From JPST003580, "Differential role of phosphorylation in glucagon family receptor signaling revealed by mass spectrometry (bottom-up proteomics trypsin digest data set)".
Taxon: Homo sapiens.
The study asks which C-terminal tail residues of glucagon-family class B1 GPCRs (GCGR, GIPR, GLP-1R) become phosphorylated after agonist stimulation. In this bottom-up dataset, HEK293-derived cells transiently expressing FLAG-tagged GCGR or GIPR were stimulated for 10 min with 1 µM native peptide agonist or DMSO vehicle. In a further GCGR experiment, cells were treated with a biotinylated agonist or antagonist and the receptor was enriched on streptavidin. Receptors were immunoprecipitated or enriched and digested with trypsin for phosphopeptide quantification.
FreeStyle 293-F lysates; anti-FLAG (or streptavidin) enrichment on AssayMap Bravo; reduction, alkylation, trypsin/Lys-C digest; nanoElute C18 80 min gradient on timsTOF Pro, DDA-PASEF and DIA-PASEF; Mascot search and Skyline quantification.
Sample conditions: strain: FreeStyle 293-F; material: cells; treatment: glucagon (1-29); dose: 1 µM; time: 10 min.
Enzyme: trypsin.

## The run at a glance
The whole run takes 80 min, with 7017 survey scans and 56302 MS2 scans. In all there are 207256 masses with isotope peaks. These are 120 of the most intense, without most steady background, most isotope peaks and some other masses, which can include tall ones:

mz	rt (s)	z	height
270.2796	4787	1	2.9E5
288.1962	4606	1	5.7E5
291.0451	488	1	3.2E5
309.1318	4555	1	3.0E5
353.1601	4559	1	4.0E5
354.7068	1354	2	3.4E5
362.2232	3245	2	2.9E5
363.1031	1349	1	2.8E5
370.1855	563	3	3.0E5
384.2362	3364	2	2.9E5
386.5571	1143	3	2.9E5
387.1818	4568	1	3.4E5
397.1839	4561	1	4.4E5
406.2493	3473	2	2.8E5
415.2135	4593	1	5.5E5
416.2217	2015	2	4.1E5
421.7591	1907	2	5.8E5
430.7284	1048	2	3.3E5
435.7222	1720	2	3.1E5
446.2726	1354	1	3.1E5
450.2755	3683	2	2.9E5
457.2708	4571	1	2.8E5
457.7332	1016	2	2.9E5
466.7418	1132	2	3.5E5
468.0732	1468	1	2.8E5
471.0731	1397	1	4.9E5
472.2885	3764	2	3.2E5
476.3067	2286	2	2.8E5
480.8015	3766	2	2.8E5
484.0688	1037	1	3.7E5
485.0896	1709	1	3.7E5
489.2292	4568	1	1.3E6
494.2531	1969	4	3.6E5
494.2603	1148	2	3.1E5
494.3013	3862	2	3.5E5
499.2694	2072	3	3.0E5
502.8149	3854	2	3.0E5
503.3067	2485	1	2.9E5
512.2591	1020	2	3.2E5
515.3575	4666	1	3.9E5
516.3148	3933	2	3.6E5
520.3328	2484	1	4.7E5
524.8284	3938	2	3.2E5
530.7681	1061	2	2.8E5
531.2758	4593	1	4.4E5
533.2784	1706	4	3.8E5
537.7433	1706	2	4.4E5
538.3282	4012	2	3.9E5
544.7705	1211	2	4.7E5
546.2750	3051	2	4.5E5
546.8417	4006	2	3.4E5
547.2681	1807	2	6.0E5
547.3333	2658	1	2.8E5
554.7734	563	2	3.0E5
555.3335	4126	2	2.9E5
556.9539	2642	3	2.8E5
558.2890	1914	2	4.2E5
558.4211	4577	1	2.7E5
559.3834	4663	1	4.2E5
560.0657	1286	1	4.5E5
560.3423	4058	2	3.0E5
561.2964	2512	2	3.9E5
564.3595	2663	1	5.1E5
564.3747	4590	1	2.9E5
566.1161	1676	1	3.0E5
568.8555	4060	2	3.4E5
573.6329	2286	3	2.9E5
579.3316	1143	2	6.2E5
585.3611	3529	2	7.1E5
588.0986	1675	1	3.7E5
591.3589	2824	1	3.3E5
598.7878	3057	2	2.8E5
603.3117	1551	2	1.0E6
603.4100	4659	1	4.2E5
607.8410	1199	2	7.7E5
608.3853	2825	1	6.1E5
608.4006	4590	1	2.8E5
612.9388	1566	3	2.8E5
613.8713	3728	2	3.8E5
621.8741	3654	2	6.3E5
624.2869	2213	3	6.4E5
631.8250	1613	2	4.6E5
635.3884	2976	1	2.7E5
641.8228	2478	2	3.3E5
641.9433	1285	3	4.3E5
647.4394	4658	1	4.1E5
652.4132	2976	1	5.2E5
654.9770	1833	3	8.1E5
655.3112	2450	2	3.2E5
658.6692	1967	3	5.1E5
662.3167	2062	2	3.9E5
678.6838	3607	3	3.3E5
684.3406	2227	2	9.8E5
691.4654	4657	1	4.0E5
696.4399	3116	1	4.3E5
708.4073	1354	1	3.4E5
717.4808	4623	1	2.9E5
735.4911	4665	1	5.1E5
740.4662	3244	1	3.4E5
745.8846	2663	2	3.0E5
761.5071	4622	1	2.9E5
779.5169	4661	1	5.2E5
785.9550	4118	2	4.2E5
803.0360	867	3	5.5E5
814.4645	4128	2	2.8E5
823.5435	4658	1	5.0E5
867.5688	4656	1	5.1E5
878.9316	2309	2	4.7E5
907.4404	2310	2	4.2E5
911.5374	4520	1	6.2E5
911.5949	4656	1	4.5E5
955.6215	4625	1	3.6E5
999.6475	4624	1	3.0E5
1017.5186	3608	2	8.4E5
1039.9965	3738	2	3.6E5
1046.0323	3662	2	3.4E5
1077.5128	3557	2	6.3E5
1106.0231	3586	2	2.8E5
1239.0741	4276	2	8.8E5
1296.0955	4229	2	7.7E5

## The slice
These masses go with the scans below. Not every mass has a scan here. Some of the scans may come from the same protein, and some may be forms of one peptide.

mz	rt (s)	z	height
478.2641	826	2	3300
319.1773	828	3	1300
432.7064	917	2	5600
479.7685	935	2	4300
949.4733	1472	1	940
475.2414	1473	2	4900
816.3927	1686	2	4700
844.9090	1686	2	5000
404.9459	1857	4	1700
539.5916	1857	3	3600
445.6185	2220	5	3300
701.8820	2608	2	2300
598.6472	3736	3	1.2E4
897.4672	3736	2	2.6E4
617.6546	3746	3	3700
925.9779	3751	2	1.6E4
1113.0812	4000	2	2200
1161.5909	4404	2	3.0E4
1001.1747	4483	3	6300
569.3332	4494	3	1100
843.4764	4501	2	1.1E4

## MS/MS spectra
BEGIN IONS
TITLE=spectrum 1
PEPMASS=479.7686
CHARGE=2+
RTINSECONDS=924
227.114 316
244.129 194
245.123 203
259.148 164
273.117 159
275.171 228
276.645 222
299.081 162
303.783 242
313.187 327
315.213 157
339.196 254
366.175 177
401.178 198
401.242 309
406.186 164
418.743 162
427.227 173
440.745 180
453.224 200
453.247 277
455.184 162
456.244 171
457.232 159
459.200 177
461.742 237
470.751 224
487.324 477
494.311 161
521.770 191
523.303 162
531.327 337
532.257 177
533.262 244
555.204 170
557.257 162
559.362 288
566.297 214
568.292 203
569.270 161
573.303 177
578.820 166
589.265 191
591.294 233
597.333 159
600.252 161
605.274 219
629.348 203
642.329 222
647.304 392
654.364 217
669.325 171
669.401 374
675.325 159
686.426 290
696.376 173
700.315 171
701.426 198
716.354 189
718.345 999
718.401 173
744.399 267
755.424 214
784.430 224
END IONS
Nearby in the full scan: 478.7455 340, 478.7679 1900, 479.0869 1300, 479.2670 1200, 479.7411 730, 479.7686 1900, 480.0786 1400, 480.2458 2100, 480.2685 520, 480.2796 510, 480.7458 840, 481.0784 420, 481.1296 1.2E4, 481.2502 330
Peptide candidates:
#1 (cam)-SQQALVQK (very low)
Protein: ATP synthase peripheral stalk subunit b, mitochondrial (ATP5PB, P24539), if the peptide is right
Fragment annotation:
275.171 y2
487.324 y4
686.426 y6
273.117 b2
401.178 b3
669.401 y6-NH3
455.184 b4-NH3
245.123 a2

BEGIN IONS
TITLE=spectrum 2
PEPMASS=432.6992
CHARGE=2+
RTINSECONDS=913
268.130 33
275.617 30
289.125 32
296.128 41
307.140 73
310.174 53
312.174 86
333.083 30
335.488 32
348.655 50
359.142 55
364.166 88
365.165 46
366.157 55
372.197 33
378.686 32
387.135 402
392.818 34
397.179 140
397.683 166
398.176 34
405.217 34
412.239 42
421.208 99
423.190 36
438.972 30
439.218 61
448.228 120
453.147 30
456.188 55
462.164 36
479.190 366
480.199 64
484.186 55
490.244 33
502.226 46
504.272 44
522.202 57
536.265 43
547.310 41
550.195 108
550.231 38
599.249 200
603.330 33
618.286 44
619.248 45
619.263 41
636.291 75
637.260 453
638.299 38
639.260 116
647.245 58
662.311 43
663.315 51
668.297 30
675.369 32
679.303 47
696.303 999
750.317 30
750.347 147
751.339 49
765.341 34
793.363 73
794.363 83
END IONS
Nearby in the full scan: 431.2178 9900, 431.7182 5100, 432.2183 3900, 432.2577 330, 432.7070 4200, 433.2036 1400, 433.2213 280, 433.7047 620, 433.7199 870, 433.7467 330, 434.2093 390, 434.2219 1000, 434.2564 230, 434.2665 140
Peptide candidates:
#1 APPC(cam)EYK (high)
Protein: DNA-dependent protein kinase catalytic subunit (PRKDC, P78527)
Fragment annotation:
310.174 y2
439.218 y3
599.249 y4
696.303 y5
348.655 y5++
793.363 y6
397.179 y6++
421.208 y3-H2O
387.135 internal-PC(cam)E
453.147 internal-C(cam)EY
484.186 internal-PPC(cam)E
550.195 internal-PC(cam)EY
647.245 internal-PPC(cam)EY

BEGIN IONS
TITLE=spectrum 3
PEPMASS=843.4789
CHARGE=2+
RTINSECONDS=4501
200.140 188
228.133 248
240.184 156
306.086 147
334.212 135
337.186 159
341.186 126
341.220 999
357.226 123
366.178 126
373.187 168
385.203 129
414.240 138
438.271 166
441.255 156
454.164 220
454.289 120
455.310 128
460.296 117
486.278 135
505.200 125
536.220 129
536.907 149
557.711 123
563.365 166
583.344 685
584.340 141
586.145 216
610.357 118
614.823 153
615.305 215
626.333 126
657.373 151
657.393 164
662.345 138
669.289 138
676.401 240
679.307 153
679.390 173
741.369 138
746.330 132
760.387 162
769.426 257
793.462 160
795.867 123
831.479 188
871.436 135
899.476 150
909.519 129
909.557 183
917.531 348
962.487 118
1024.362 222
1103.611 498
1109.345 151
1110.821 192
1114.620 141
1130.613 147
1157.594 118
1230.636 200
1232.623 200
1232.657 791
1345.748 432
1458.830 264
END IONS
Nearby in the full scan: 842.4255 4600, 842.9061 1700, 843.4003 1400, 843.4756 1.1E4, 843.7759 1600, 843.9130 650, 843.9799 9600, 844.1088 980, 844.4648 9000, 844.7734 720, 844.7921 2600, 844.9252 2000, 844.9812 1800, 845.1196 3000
Peptide candidates:
#1 (cam)-LGLIEWLENTVTLK (low)
Protein: DNA-dependent protein kinase catalytic subunit (PRKDC, P78527), if the peptide is right
Fragment annotation:
917.531 y8
1103.611 y9
1232.657 y10
1345.748 y11
1458.830 y12
228.133 b2
341.220 b3
583.344 b5
769.426 b6
657.393 y6-H2O
200.140 a2

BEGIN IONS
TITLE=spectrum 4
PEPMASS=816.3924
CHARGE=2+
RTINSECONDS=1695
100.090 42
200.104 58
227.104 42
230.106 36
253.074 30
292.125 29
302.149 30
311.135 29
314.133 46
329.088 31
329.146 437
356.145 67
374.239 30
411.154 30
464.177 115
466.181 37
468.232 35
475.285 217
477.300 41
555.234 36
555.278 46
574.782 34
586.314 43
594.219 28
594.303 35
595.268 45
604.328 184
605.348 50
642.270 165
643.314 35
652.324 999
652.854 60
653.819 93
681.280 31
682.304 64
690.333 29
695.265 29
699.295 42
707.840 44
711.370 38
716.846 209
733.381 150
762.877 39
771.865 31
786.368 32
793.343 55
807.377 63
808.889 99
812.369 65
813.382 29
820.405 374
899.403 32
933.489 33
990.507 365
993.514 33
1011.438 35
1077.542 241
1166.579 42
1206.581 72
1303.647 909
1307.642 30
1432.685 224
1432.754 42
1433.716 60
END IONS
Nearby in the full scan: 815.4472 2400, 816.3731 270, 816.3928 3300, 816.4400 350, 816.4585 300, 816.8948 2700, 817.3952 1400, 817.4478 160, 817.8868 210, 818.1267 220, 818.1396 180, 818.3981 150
Peptide candidates:
#1 AQEPESGLSEETQVK (high)
Protein: DNA-dependent protein kinase catalytic subunit (PRKDC, P78527)
Fragment annotation:
374.239 y3
475.285 y4
604.328 y5
733.381 y6
820.405 y7
933.489 y8
990.507 y9
1077.542 y10
1206.581 y11
1303.647 y12
652.324 y12++
1432.685 y13
716.846 y13++
200.104 b2
329.146 b3
555.234 b5
642.270 b6
699.295 b7
812.369 b8
899.403 b9
586.314 y5-H2O
643.314 y12-H2O++
707.840 y13-H2O++
771.865 y14-H2O++
311.135 b3-H2O
681.280 b7-H2O
1011.438 b10-NH3
807.377 precursor-H2O++
227.104 internal-EP
314.133 internal-PES
356.145 internal-EPE

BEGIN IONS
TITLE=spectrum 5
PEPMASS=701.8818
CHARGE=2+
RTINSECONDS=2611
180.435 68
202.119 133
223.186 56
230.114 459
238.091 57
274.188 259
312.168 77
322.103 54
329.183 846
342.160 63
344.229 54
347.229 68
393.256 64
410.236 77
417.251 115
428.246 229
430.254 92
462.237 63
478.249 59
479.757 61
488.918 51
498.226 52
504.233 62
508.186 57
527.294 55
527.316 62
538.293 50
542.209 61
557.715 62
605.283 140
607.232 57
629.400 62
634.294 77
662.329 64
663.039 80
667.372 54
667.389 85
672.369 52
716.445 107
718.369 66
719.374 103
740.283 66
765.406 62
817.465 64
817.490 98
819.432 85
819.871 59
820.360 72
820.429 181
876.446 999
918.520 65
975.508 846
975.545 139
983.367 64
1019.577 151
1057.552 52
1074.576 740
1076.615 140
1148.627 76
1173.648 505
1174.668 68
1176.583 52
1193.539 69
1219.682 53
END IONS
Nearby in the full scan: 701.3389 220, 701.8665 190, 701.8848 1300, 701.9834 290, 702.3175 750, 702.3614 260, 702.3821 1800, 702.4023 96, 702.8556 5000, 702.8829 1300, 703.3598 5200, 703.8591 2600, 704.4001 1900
Peptide candidates:
#1 (cam)-TAVVVGTITDDVR (low)
Protein: Large ribosomal subunit protein eL18 (RPL18, Q07020), if the peptide is right
Fragment annotation:
274.188 y2
504.233 y4
605.283 y5
718.369 y6
819.432 y7
876.446 y8
975.508 y9
1074.576 y10
1173.648 y11
230.114 b2
329.183 b3
428.246 b4
527.316 b5
1057.552 y10-NH3
410.236 b4-H2O
667.372 b7-H2O
202.119 a2

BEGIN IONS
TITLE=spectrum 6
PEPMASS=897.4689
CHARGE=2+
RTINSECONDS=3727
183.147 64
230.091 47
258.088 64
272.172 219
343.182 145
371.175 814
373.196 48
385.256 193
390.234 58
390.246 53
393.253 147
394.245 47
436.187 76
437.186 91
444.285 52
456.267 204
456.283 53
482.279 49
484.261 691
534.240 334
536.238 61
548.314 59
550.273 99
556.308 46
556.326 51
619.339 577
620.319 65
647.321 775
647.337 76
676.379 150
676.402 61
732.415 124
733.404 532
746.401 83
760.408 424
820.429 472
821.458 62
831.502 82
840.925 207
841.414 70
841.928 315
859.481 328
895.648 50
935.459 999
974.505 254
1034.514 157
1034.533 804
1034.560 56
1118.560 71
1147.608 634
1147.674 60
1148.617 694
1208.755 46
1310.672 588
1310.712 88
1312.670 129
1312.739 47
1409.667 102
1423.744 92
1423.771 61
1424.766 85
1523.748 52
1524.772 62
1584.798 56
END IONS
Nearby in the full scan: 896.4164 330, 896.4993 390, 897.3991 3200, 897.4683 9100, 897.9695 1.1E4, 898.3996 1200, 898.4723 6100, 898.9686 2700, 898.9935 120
Peptide candidates:
#1 LPC(cam)IYLVDSGGAYLPR (high)
Protein: Methylcrotonoyl-CoA carboxylase beta chain, mitochondrial (MCCC2, Q9HCC0)
Fragment annotation:
272.172 y2
385.256 y3
548.314 y4
676.379 y6
733.404 y7
820.429 y8
935.459 y9
1034.533 y10
1147.608 y11
1310.672 y12
1423.771 y13
840.925 y15++
371.175 b3
484.261 b4
647.321 b5
760.408 b6
859.481 b7
974.505 b8
1118.560 b10
1409.667 b13
183.147 a2
343.182 a3
456.267 a4
732.415 a6
437.186 internal-C(cam)IY
534.240 internal-PC(cam)IY
550.273 internal-C(cam)IYL
1148.617 y11 13C
1424.766 y13 13C

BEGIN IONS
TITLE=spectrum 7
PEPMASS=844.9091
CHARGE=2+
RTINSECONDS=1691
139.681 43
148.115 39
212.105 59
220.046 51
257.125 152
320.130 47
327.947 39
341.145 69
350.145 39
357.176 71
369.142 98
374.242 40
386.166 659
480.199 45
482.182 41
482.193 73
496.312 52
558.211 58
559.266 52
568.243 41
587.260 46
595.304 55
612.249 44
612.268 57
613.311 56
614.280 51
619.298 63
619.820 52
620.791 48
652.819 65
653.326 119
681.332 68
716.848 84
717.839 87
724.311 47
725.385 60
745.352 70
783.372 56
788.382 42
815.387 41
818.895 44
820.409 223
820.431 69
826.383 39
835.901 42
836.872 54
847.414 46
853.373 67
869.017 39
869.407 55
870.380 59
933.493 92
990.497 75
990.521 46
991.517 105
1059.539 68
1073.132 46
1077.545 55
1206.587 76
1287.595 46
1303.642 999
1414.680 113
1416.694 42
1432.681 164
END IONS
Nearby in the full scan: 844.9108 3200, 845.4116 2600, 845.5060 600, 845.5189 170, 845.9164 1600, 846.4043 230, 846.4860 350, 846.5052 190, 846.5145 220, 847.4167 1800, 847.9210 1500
Relative to scan 4, the neutral mass is about 57.03 Da heavier. Shared peaks include that scan's y7, y8, y9, y10, y11, y12, y13 and y13++. Moved by the same mass: scan 4's b5 to 612.268, b8 to 869.407.
Peptide candidates:
#1 (cam)-AQEPESGLSEETQVK (medium)
Protein: DNA-dependent protein kinase catalytic subunit (PRKDC, P78527), if the peptide is right
Fragment annotation:
374.242 y3
820.409 y7
933.493 y8
990.521 y9
1077.545 y10
1206.587 y11
1303.642 y12
1432.681 y13
716.848 y13++
257.125 b2
386.166 b3
612.268 b5
869.407 b8
1059.539 y10-H2O
1414.680 y13-H2O
369.142 b3-NH3
835.901 precursor-H2O++

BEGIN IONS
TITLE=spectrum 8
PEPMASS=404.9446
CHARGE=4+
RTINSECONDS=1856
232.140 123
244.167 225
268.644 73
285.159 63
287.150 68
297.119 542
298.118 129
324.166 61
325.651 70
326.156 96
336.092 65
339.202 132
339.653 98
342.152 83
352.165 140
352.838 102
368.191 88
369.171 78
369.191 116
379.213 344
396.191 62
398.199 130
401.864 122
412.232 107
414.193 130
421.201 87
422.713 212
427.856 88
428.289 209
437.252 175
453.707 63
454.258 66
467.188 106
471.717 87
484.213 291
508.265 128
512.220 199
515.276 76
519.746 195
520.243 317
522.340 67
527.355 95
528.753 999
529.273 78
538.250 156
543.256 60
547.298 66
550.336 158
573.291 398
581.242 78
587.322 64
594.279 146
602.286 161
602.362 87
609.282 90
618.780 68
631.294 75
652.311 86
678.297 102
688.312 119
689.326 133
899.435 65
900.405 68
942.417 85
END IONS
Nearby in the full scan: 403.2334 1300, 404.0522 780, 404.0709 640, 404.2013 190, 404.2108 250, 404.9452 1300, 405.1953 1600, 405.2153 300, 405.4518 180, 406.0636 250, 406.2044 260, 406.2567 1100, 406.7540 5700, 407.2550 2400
Peptide candidates:
#1 QADVFPDRDH(cam)FGR (fairly high)
Protein: Methylcrotonoyl-CoA carboxylase beta chain, mitochondrial (MCCC2, Q9HCC0)
Fragment annotation:
232.140 y2
379.213 y3
573.291 y4
287.150 y4++
688.312 y5
422.713 y6++
528.753 y8++
352.838 y8+++
602.286 y9++
401.864 y9+++
414.193 b4
942.417 y7-NH3
471.717 y7-NH3++
519.746 y8-H2O++
520.243 y8-NH3++
297.119 b3-H2O
396.191 b4-H2O
543.256 b5-H2O
369.191 internal-PDR
484.213 internal-PDRD
581.242 internal-DRDH(cam)
678.297 internal-PDRDH(cam)

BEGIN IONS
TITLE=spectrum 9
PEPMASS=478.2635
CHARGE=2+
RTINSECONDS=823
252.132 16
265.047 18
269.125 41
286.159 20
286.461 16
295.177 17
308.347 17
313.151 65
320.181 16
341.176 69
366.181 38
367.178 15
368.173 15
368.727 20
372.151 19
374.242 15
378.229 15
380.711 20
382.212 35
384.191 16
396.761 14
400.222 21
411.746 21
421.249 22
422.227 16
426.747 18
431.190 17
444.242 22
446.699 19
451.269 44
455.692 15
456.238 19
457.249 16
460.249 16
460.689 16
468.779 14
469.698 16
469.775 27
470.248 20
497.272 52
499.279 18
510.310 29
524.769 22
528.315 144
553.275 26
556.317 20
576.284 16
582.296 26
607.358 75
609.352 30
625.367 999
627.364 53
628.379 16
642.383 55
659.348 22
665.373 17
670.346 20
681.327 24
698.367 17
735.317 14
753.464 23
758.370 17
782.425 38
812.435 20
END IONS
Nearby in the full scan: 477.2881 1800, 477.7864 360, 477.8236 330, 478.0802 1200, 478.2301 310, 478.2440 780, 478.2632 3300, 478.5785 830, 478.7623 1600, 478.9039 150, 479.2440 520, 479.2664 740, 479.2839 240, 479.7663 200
Peptide candidates:
#1 DSKPPGNLK (high)
Protein: DNA-dependent protein kinase catalytic subunit (PRKDC, P78527)
Fragment annotation:
374.242 y3
528.315 y5
625.367 y6
753.464 y7
582.296 b6
368.727 y7-NH3++
411.746 y8-H2O++
313.151 b3-H2O
269.125 internal-PGN
366.181 internal-PPGN
382.212 internal-PGNL

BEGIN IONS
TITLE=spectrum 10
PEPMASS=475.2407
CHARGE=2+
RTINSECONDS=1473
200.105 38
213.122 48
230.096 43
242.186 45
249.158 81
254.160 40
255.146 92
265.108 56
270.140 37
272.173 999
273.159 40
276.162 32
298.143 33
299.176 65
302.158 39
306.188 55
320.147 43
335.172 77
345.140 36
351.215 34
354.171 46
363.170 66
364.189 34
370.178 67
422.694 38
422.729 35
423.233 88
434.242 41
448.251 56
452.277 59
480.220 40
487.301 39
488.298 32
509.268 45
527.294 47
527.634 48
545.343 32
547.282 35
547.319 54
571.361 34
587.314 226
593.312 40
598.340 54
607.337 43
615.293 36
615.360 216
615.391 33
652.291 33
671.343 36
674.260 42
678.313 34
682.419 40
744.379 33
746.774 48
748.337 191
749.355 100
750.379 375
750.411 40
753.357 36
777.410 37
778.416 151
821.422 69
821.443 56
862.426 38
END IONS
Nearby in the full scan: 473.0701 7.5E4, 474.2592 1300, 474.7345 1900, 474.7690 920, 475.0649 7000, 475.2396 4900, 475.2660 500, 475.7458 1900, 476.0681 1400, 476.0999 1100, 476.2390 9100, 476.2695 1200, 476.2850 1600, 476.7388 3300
Peptide candidates:
#1 (cam)-AAYLSDPR (fairly high)
Protein: DNA-dependent protein kinase catalytic subunit (PRKDC, P78527)
Fragment annotation:
272.173 y2
587.314 y5
750.379 y6
821.422 y7
200.105 b2
363.170 b3
678.313 b6
255.146 y2-NH3
370.178 y3-NH3
335.172 a3
364.189 internal-YLS

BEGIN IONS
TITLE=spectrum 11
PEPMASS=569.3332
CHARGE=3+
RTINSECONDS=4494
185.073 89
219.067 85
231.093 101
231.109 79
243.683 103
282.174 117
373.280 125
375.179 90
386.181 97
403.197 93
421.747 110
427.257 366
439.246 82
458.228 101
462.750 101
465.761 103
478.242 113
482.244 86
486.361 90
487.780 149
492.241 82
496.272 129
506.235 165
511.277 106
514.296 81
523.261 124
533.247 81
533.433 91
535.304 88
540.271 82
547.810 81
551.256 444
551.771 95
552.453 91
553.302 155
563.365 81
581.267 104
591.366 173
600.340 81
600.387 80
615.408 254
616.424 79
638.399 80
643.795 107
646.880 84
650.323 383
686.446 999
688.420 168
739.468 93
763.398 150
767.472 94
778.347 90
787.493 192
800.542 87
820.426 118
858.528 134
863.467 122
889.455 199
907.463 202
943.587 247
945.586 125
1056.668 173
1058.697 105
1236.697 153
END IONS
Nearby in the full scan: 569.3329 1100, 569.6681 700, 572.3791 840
Peptide candidates:
#1 (cam)-DGALHVIGSLAEILLK (low)
#2 DGALH(cam)VIGSLAEILLK (very low)
Protein: Importin-8 (IPO8, O15397), if the peptide is right
Fragment annotation (first sequence):
373.280 y3
486.361 y4
243.683 y4++
615.408 y5
686.446 y6
943.587 y9
1056.668 y10
767.472 y15++
551.256 b5
650.323 b6
763.398 b7
820.426 b8
907.463 b9
638.399 y12-NH3++
533.247 b5-H2O
889.455 b9-H2O
523.261 a5
427.257 internal-LAEI

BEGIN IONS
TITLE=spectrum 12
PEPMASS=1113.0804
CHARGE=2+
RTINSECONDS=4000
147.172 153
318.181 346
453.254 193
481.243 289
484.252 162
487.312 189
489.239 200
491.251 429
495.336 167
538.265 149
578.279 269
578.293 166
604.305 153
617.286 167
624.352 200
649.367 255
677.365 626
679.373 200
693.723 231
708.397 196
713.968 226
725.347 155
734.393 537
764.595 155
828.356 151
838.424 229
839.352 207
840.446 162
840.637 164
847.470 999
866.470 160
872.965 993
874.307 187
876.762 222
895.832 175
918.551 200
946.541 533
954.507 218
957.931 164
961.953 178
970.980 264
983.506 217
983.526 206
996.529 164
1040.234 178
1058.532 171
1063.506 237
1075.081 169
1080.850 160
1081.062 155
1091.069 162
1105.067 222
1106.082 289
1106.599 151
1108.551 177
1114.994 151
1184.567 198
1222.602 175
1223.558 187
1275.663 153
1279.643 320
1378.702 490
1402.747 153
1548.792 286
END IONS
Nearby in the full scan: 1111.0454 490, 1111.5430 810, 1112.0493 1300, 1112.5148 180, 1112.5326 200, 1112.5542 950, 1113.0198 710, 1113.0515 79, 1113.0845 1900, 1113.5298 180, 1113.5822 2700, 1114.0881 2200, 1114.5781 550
Peptide candidates:
#1 IFGYPVGIVGNNGVLFSE(cam)SAK (medium)
Protein: Methylcrotonoyl-CoA carboxylase beta chain, mitochondrial (MCCC2, Q9HCC0), if the peptide is right
Fragment annotation:
491.251 y4
578.279 y5
725.347 y6
838.424 y7
1108.551 y10
1222.602 y11
1279.643 y12
1378.702 y13
1548.792 y15
872.965 y17++
954.507 y18++
318.181 b3
481.243 b4
578.293 b5
677.365 b6
734.393 b7
847.470 b8
946.541 b9
649.367 a6
918.551 a9

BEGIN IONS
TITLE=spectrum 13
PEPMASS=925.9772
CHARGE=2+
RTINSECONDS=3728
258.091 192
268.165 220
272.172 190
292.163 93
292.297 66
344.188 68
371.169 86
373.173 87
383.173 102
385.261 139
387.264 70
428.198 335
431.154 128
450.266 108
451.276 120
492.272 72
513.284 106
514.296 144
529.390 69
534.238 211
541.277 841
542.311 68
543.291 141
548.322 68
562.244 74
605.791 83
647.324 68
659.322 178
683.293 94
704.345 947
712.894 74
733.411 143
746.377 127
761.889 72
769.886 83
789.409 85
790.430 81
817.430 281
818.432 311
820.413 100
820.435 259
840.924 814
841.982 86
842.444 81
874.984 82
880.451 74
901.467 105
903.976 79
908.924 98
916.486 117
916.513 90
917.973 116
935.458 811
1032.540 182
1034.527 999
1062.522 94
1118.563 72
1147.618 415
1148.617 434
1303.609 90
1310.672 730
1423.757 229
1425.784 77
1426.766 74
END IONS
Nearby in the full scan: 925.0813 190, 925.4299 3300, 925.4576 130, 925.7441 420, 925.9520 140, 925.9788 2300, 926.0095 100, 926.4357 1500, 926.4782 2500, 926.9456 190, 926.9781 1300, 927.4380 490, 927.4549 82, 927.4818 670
Against scan 6, this peptide measures about 57.02 Da heavier. Recurring here: that scan's y7, y8, y9, y10, y11, y12, y13 and y15++. Moved by the same mass: that scan's b3 to 428.198, b4 to 541.277, b5 to 704.345, b6 to 817.430, b7 to 916.486.
Peptide candidates:
#1 (cam)-LPC(cam)IYLVDSGGAYLPR (fairly high)
Protein: Methylcrotonoyl-CoA carboxylase beta chain, mitochondrial (MCCC2, Q9HCC0)
Fragment annotation:
272.172 y2
385.261 y3
548.322 y4
733.411 y7
820.435 y8
935.458 y9
1034.527 y10
1147.618 y11
1310.672 y12
1423.757 y13
840.924 y15++
268.165 b2
428.198 b3
541.277 b4
704.345 b5
817.430 b6
916.486 b7
1118.563 b9
647.324 y12-NH3++
513.284 a4
258.091 internal-PC(cam)
534.238 internal-PC(cam)IY
1148.617 y11 13C

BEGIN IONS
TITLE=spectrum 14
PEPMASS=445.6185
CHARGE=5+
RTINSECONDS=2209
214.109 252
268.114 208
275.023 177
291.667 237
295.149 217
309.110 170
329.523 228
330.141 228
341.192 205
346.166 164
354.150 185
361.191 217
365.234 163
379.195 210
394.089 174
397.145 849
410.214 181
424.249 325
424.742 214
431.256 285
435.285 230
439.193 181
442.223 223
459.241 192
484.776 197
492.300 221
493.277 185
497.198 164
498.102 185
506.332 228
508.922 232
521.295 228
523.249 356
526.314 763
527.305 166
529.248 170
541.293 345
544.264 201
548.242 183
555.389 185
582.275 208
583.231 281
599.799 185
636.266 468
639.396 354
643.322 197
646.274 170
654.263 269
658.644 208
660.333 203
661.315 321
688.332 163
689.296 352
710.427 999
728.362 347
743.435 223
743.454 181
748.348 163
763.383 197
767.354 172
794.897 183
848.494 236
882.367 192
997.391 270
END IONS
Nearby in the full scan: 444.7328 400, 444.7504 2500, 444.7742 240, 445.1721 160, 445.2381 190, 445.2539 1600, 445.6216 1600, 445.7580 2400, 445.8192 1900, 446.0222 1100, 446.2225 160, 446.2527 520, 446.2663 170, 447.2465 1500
Peptide candidates:
#1 (cam)-SGVSDHWALDDHHALHLTR (very low)
#2 SGVSDHWALDDH(cam)HALHLTR (very low)
#3 SGVSDH(cam)WALDDHHALHLTR (very low)
Protein: Methylcrotonoyl-CoA carboxylase beta chain, mitochondrial (MCCC2, Q9HCC0), if the peptide is right
Fragment annotation (first sequence):
526.314 y4
639.396 y5
710.427 y6
424.249 y7++
689.296 b12++
541.293 y9-H2O++

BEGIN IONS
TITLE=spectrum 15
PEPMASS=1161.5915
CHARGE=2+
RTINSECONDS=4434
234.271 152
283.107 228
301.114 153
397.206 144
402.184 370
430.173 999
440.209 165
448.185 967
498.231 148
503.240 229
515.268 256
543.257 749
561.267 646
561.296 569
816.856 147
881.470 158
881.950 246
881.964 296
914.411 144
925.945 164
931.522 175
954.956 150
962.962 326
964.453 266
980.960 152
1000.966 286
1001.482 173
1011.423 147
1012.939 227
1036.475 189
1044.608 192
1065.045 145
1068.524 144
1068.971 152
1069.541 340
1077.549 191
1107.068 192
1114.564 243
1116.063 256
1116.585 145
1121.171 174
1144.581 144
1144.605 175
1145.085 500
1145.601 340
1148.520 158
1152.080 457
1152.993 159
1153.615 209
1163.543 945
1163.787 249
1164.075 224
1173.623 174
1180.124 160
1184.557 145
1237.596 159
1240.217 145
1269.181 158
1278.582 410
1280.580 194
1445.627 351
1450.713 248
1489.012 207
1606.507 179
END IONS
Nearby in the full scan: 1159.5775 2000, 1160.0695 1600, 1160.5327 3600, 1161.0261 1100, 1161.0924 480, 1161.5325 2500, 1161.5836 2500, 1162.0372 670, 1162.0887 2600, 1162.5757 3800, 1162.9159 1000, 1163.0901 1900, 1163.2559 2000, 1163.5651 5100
Peptide candidates:
#1 (cam)-ENFIPTIVNFSAEEISDAIR (very low)
Protein: Cytoplasmic dynein 1 heavy chain 1 (DYNC1H1, Q14204), if the peptide is right
Fragment annotation:
561.296 y5
1237.596 y11
1450.713 y13
881.470 y16++
301.114 b2
448.185 b3
561.267 b4
283.107 b2-H2O
430.173 b3-H2O
543.257 b4-H2O
1068.524 b9-NH3

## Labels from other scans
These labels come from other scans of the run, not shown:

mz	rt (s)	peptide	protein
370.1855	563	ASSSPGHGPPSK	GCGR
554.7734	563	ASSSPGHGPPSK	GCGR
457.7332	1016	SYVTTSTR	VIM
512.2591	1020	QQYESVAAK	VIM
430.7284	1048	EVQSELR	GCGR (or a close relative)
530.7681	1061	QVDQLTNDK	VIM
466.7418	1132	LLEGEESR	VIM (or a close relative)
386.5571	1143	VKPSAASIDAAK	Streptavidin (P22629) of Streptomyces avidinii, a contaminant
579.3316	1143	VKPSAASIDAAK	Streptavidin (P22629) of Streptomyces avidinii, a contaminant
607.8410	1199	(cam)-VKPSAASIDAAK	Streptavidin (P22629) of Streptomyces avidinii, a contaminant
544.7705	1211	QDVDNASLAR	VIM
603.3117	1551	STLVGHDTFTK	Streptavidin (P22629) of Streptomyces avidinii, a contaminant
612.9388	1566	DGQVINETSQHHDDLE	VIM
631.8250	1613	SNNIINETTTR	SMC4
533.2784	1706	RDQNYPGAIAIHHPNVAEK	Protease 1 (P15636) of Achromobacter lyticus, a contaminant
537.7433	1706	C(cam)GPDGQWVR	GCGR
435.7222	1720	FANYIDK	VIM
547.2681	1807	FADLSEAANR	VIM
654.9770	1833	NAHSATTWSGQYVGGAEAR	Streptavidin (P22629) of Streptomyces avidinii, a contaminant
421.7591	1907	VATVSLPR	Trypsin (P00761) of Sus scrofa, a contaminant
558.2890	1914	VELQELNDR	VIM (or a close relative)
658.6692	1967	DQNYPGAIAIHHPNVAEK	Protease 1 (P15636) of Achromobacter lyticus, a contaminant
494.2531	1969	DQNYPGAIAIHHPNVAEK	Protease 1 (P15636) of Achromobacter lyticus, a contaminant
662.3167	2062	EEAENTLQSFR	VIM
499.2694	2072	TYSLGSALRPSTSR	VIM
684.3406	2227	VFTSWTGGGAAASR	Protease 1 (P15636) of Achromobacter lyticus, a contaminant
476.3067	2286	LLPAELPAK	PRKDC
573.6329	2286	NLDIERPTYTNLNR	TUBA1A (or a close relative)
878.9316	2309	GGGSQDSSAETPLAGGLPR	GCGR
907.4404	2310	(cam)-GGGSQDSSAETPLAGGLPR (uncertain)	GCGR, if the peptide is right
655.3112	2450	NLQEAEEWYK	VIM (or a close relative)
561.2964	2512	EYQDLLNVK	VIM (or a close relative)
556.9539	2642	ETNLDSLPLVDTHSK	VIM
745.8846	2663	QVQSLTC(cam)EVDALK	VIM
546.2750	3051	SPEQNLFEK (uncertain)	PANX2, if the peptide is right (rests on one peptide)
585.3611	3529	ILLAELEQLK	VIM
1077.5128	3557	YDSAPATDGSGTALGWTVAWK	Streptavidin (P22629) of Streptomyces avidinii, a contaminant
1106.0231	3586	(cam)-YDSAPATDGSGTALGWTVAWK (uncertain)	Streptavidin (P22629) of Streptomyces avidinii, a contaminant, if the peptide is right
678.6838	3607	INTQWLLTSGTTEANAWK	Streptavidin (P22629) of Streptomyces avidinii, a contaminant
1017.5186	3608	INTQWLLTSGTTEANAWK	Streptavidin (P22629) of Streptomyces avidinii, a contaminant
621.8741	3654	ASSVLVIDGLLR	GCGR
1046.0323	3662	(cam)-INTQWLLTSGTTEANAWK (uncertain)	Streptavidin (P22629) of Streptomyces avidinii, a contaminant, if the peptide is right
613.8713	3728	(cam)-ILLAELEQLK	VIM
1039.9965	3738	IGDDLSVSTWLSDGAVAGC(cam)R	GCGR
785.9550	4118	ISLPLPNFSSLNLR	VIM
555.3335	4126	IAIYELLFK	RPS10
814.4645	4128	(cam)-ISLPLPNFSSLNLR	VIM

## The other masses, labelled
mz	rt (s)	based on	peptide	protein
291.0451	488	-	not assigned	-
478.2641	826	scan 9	DSKPPGNLK	PRKDC
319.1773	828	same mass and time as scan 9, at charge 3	DSKPPGNLK	PRKDC
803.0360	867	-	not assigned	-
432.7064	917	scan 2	APPC(cam)EYK	PRKDC
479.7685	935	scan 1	(cam)-SQQALVQK (only a guess)	ATP5PB, if the peptide is right
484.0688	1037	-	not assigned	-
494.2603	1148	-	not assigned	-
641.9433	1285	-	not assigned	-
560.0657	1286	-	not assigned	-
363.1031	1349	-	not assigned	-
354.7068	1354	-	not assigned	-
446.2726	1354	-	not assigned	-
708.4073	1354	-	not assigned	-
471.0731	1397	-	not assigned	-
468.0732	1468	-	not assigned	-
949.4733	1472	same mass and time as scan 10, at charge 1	(cam)-AAYLSDPR	PRKDC
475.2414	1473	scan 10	(cam)-AAYLSDPR	PRKDC
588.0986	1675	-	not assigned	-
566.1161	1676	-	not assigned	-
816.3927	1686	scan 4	AQEPESGLSEETQVK	PRKDC
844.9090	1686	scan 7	(cam)-AQEPESGLSEETQVK (uncertain)	PRKDC, if the peptide is right
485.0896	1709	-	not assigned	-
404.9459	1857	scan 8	QADVFPDRDH(cam)FGR	MCCC2
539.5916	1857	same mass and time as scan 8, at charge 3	QADVFPDRDH(cam)FGR	MCCC2
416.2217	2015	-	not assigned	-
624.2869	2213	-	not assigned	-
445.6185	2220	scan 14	(cam)-SGVSDHWALDDHHALHLTR (only a guess)	MCCC2, if the peptide is right
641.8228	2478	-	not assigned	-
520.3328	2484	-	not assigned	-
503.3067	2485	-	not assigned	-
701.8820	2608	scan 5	(cam)-TAVVVGTITDDVR (uncertain)	RPL18, if the peptide is right
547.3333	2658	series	probably a PEG-type polymer or detergent, one of a series with steps of C2H4O	-
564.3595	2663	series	probably a PEG-type polymer or detergent, one of a series with steps of C2H4O	-
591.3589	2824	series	probably a PEG-type polymer or detergent, one of a series with steps of C2H4O	-
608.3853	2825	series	probably a PEG-type polymer or detergent, one of a series with steps of C2H4O	-
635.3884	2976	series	probably a PEG-type polymer or detergent, one of a series with steps of C2H4O	-
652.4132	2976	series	probably a PEG-type polymer or detergent, one of a series with steps of C2H4O	-
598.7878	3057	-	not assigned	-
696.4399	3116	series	probably a PEG-type polymer or detergent, one of a series with steps of C2H4O	-
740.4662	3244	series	probably a PEG-type polymer or detergent, one of a series with steps of C2H4O	-
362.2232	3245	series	probably a PEG-type polymer or detergent, one of a series with steps of C2H4O	-
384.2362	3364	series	probably a PEG-type polymer or detergent, one of a series with steps of C2H4O	-
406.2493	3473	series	probably a PEG-type polymer or detergent, one of a series with steps of C2H4O	-
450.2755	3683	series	probably a PEG-type polymer or detergent, one of a series with steps of C2H4O	-
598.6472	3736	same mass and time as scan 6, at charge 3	LPC(cam)IYLVDSGGAYLPR	MCCC2
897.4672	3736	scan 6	LPC(cam)IYLVDSGGAYLPR	MCCC2
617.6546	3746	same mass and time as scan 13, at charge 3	(cam)-LPC(cam)IYLVDSGGAYLPR	MCCC2
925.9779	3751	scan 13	(cam)-LPC(cam)IYLVDSGGAYLPR	MCCC2
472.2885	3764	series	probably a PEG-type polymer or detergent, one of a series with steps of C2H4O	-
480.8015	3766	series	probably a PEG-type polymer or detergent, one of a series with steps of C2H4O	-
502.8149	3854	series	probably a PEG-type polymer or detergent, one of a series with steps of C2H4O	-
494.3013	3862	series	probably a PEG-type polymer or detergent, one of a series with steps of C2H4O	-
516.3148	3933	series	probably a PEG-type polymer or detergent, one of a series with steps of C2H4O	-
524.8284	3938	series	probably a PEG-type polymer or detergent, one of a series with steps of C2H4O	-
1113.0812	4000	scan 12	IFGYPVGIVGNNGVLFSE(cam)SAK (uncertain)	MCCC2, if the peptide is right
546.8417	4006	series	probably a PEG-type polymer or detergent, one of a series with steps of C2H4O	-
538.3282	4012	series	probably a PEG-type polymer or detergent, one of a series with steps of C2H4O	-
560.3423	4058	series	probably a PEG-type polymer or detergent, one of a series with steps of C2H4O	-
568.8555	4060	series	probably a PEG-type polymer or detergent, one of a series with steps of C2H4O	-
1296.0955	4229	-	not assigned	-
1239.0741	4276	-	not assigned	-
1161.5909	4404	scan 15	(cam)-ENFIPTIVNFSAEEISDAIR (only a guess)	DYNC1H1, if the peptide is right
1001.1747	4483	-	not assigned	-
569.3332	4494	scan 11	(cam)-DGALHVIGSLAEILLK (only a guess)	IPO8, if the peptide is right
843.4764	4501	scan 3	(cam)-LGLIEWLENTVTLK (only a guess)	PRKDC, if the peptide is right
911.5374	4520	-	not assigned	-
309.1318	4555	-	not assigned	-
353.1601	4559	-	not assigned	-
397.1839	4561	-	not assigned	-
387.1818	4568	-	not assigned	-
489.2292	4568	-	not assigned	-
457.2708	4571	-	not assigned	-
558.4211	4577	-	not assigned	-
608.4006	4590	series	probably a PEG-type polymer or detergent, one of a series with steps of C2H4O	-
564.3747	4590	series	probably a PEG-type polymer or detergent, one of a series with steps of C2H4O	-
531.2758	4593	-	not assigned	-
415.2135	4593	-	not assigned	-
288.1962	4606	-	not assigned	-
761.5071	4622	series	probably a PEG-type polymer or detergent, one of a series with steps of C2H4O	-
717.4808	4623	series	probably a PEG-type polymer or detergent, one of a series with steps of C2H4O	-
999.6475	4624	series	probably a PEG-type polymer or detergent, one of a series with steps of C2H4O	-
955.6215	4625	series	probably a PEG-type polymer or detergent, one of a series with steps of C2H4O	-
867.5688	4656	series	probably a PEG-type polymer or detergent, one of a series with steps of C2H4O	-
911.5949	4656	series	probably a PEG-type polymer or detergent, one of a series with steps of C2H4O	-
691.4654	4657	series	probably a PEG-type polymer or detergent, one of a series with steps of C2H4O	-
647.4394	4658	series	probably a PEG-type polymer or detergent, one of a series with steps of C2H4O	-
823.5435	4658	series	probably a PEG-type polymer or detergent, one of a series with steps of C2H4O	-
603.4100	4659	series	probably a PEG-type polymer or detergent, one of a series with steps of C2H4O	-
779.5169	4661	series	probably a PEG-type polymer or detergent, one of a series with steps of C2H4O	-
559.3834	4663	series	probably a PEG-type polymer or detergent, one of a series with steps of C2H4O	-
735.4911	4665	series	probably a PEG-type polymer or detergent, one of a series with steps of C2H4O	-
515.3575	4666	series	probably a PEG-type polymer or detergent, one of a series with steps of C2H4O	-
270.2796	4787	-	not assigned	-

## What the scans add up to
- Scans 2, 4, 9 and 10: 4 peptides of DNA-dependent protein kinase catalytic subunit (PRKDC, P78527). These scans cover residues 3673-3681, 3826-3840 and 4091-4105 of its 4128 residues. Scans 3 and 7 may belong here too.
- Scans 6, 8 and 13: 2 peptides of Methylcrotonoyl-CoA carboxylase beta chain, mitochondrial (MCCC2, Q9HCC0). These scans cover residues 165-193 of its 563 residues. Scans 12 and 14 may belong here too.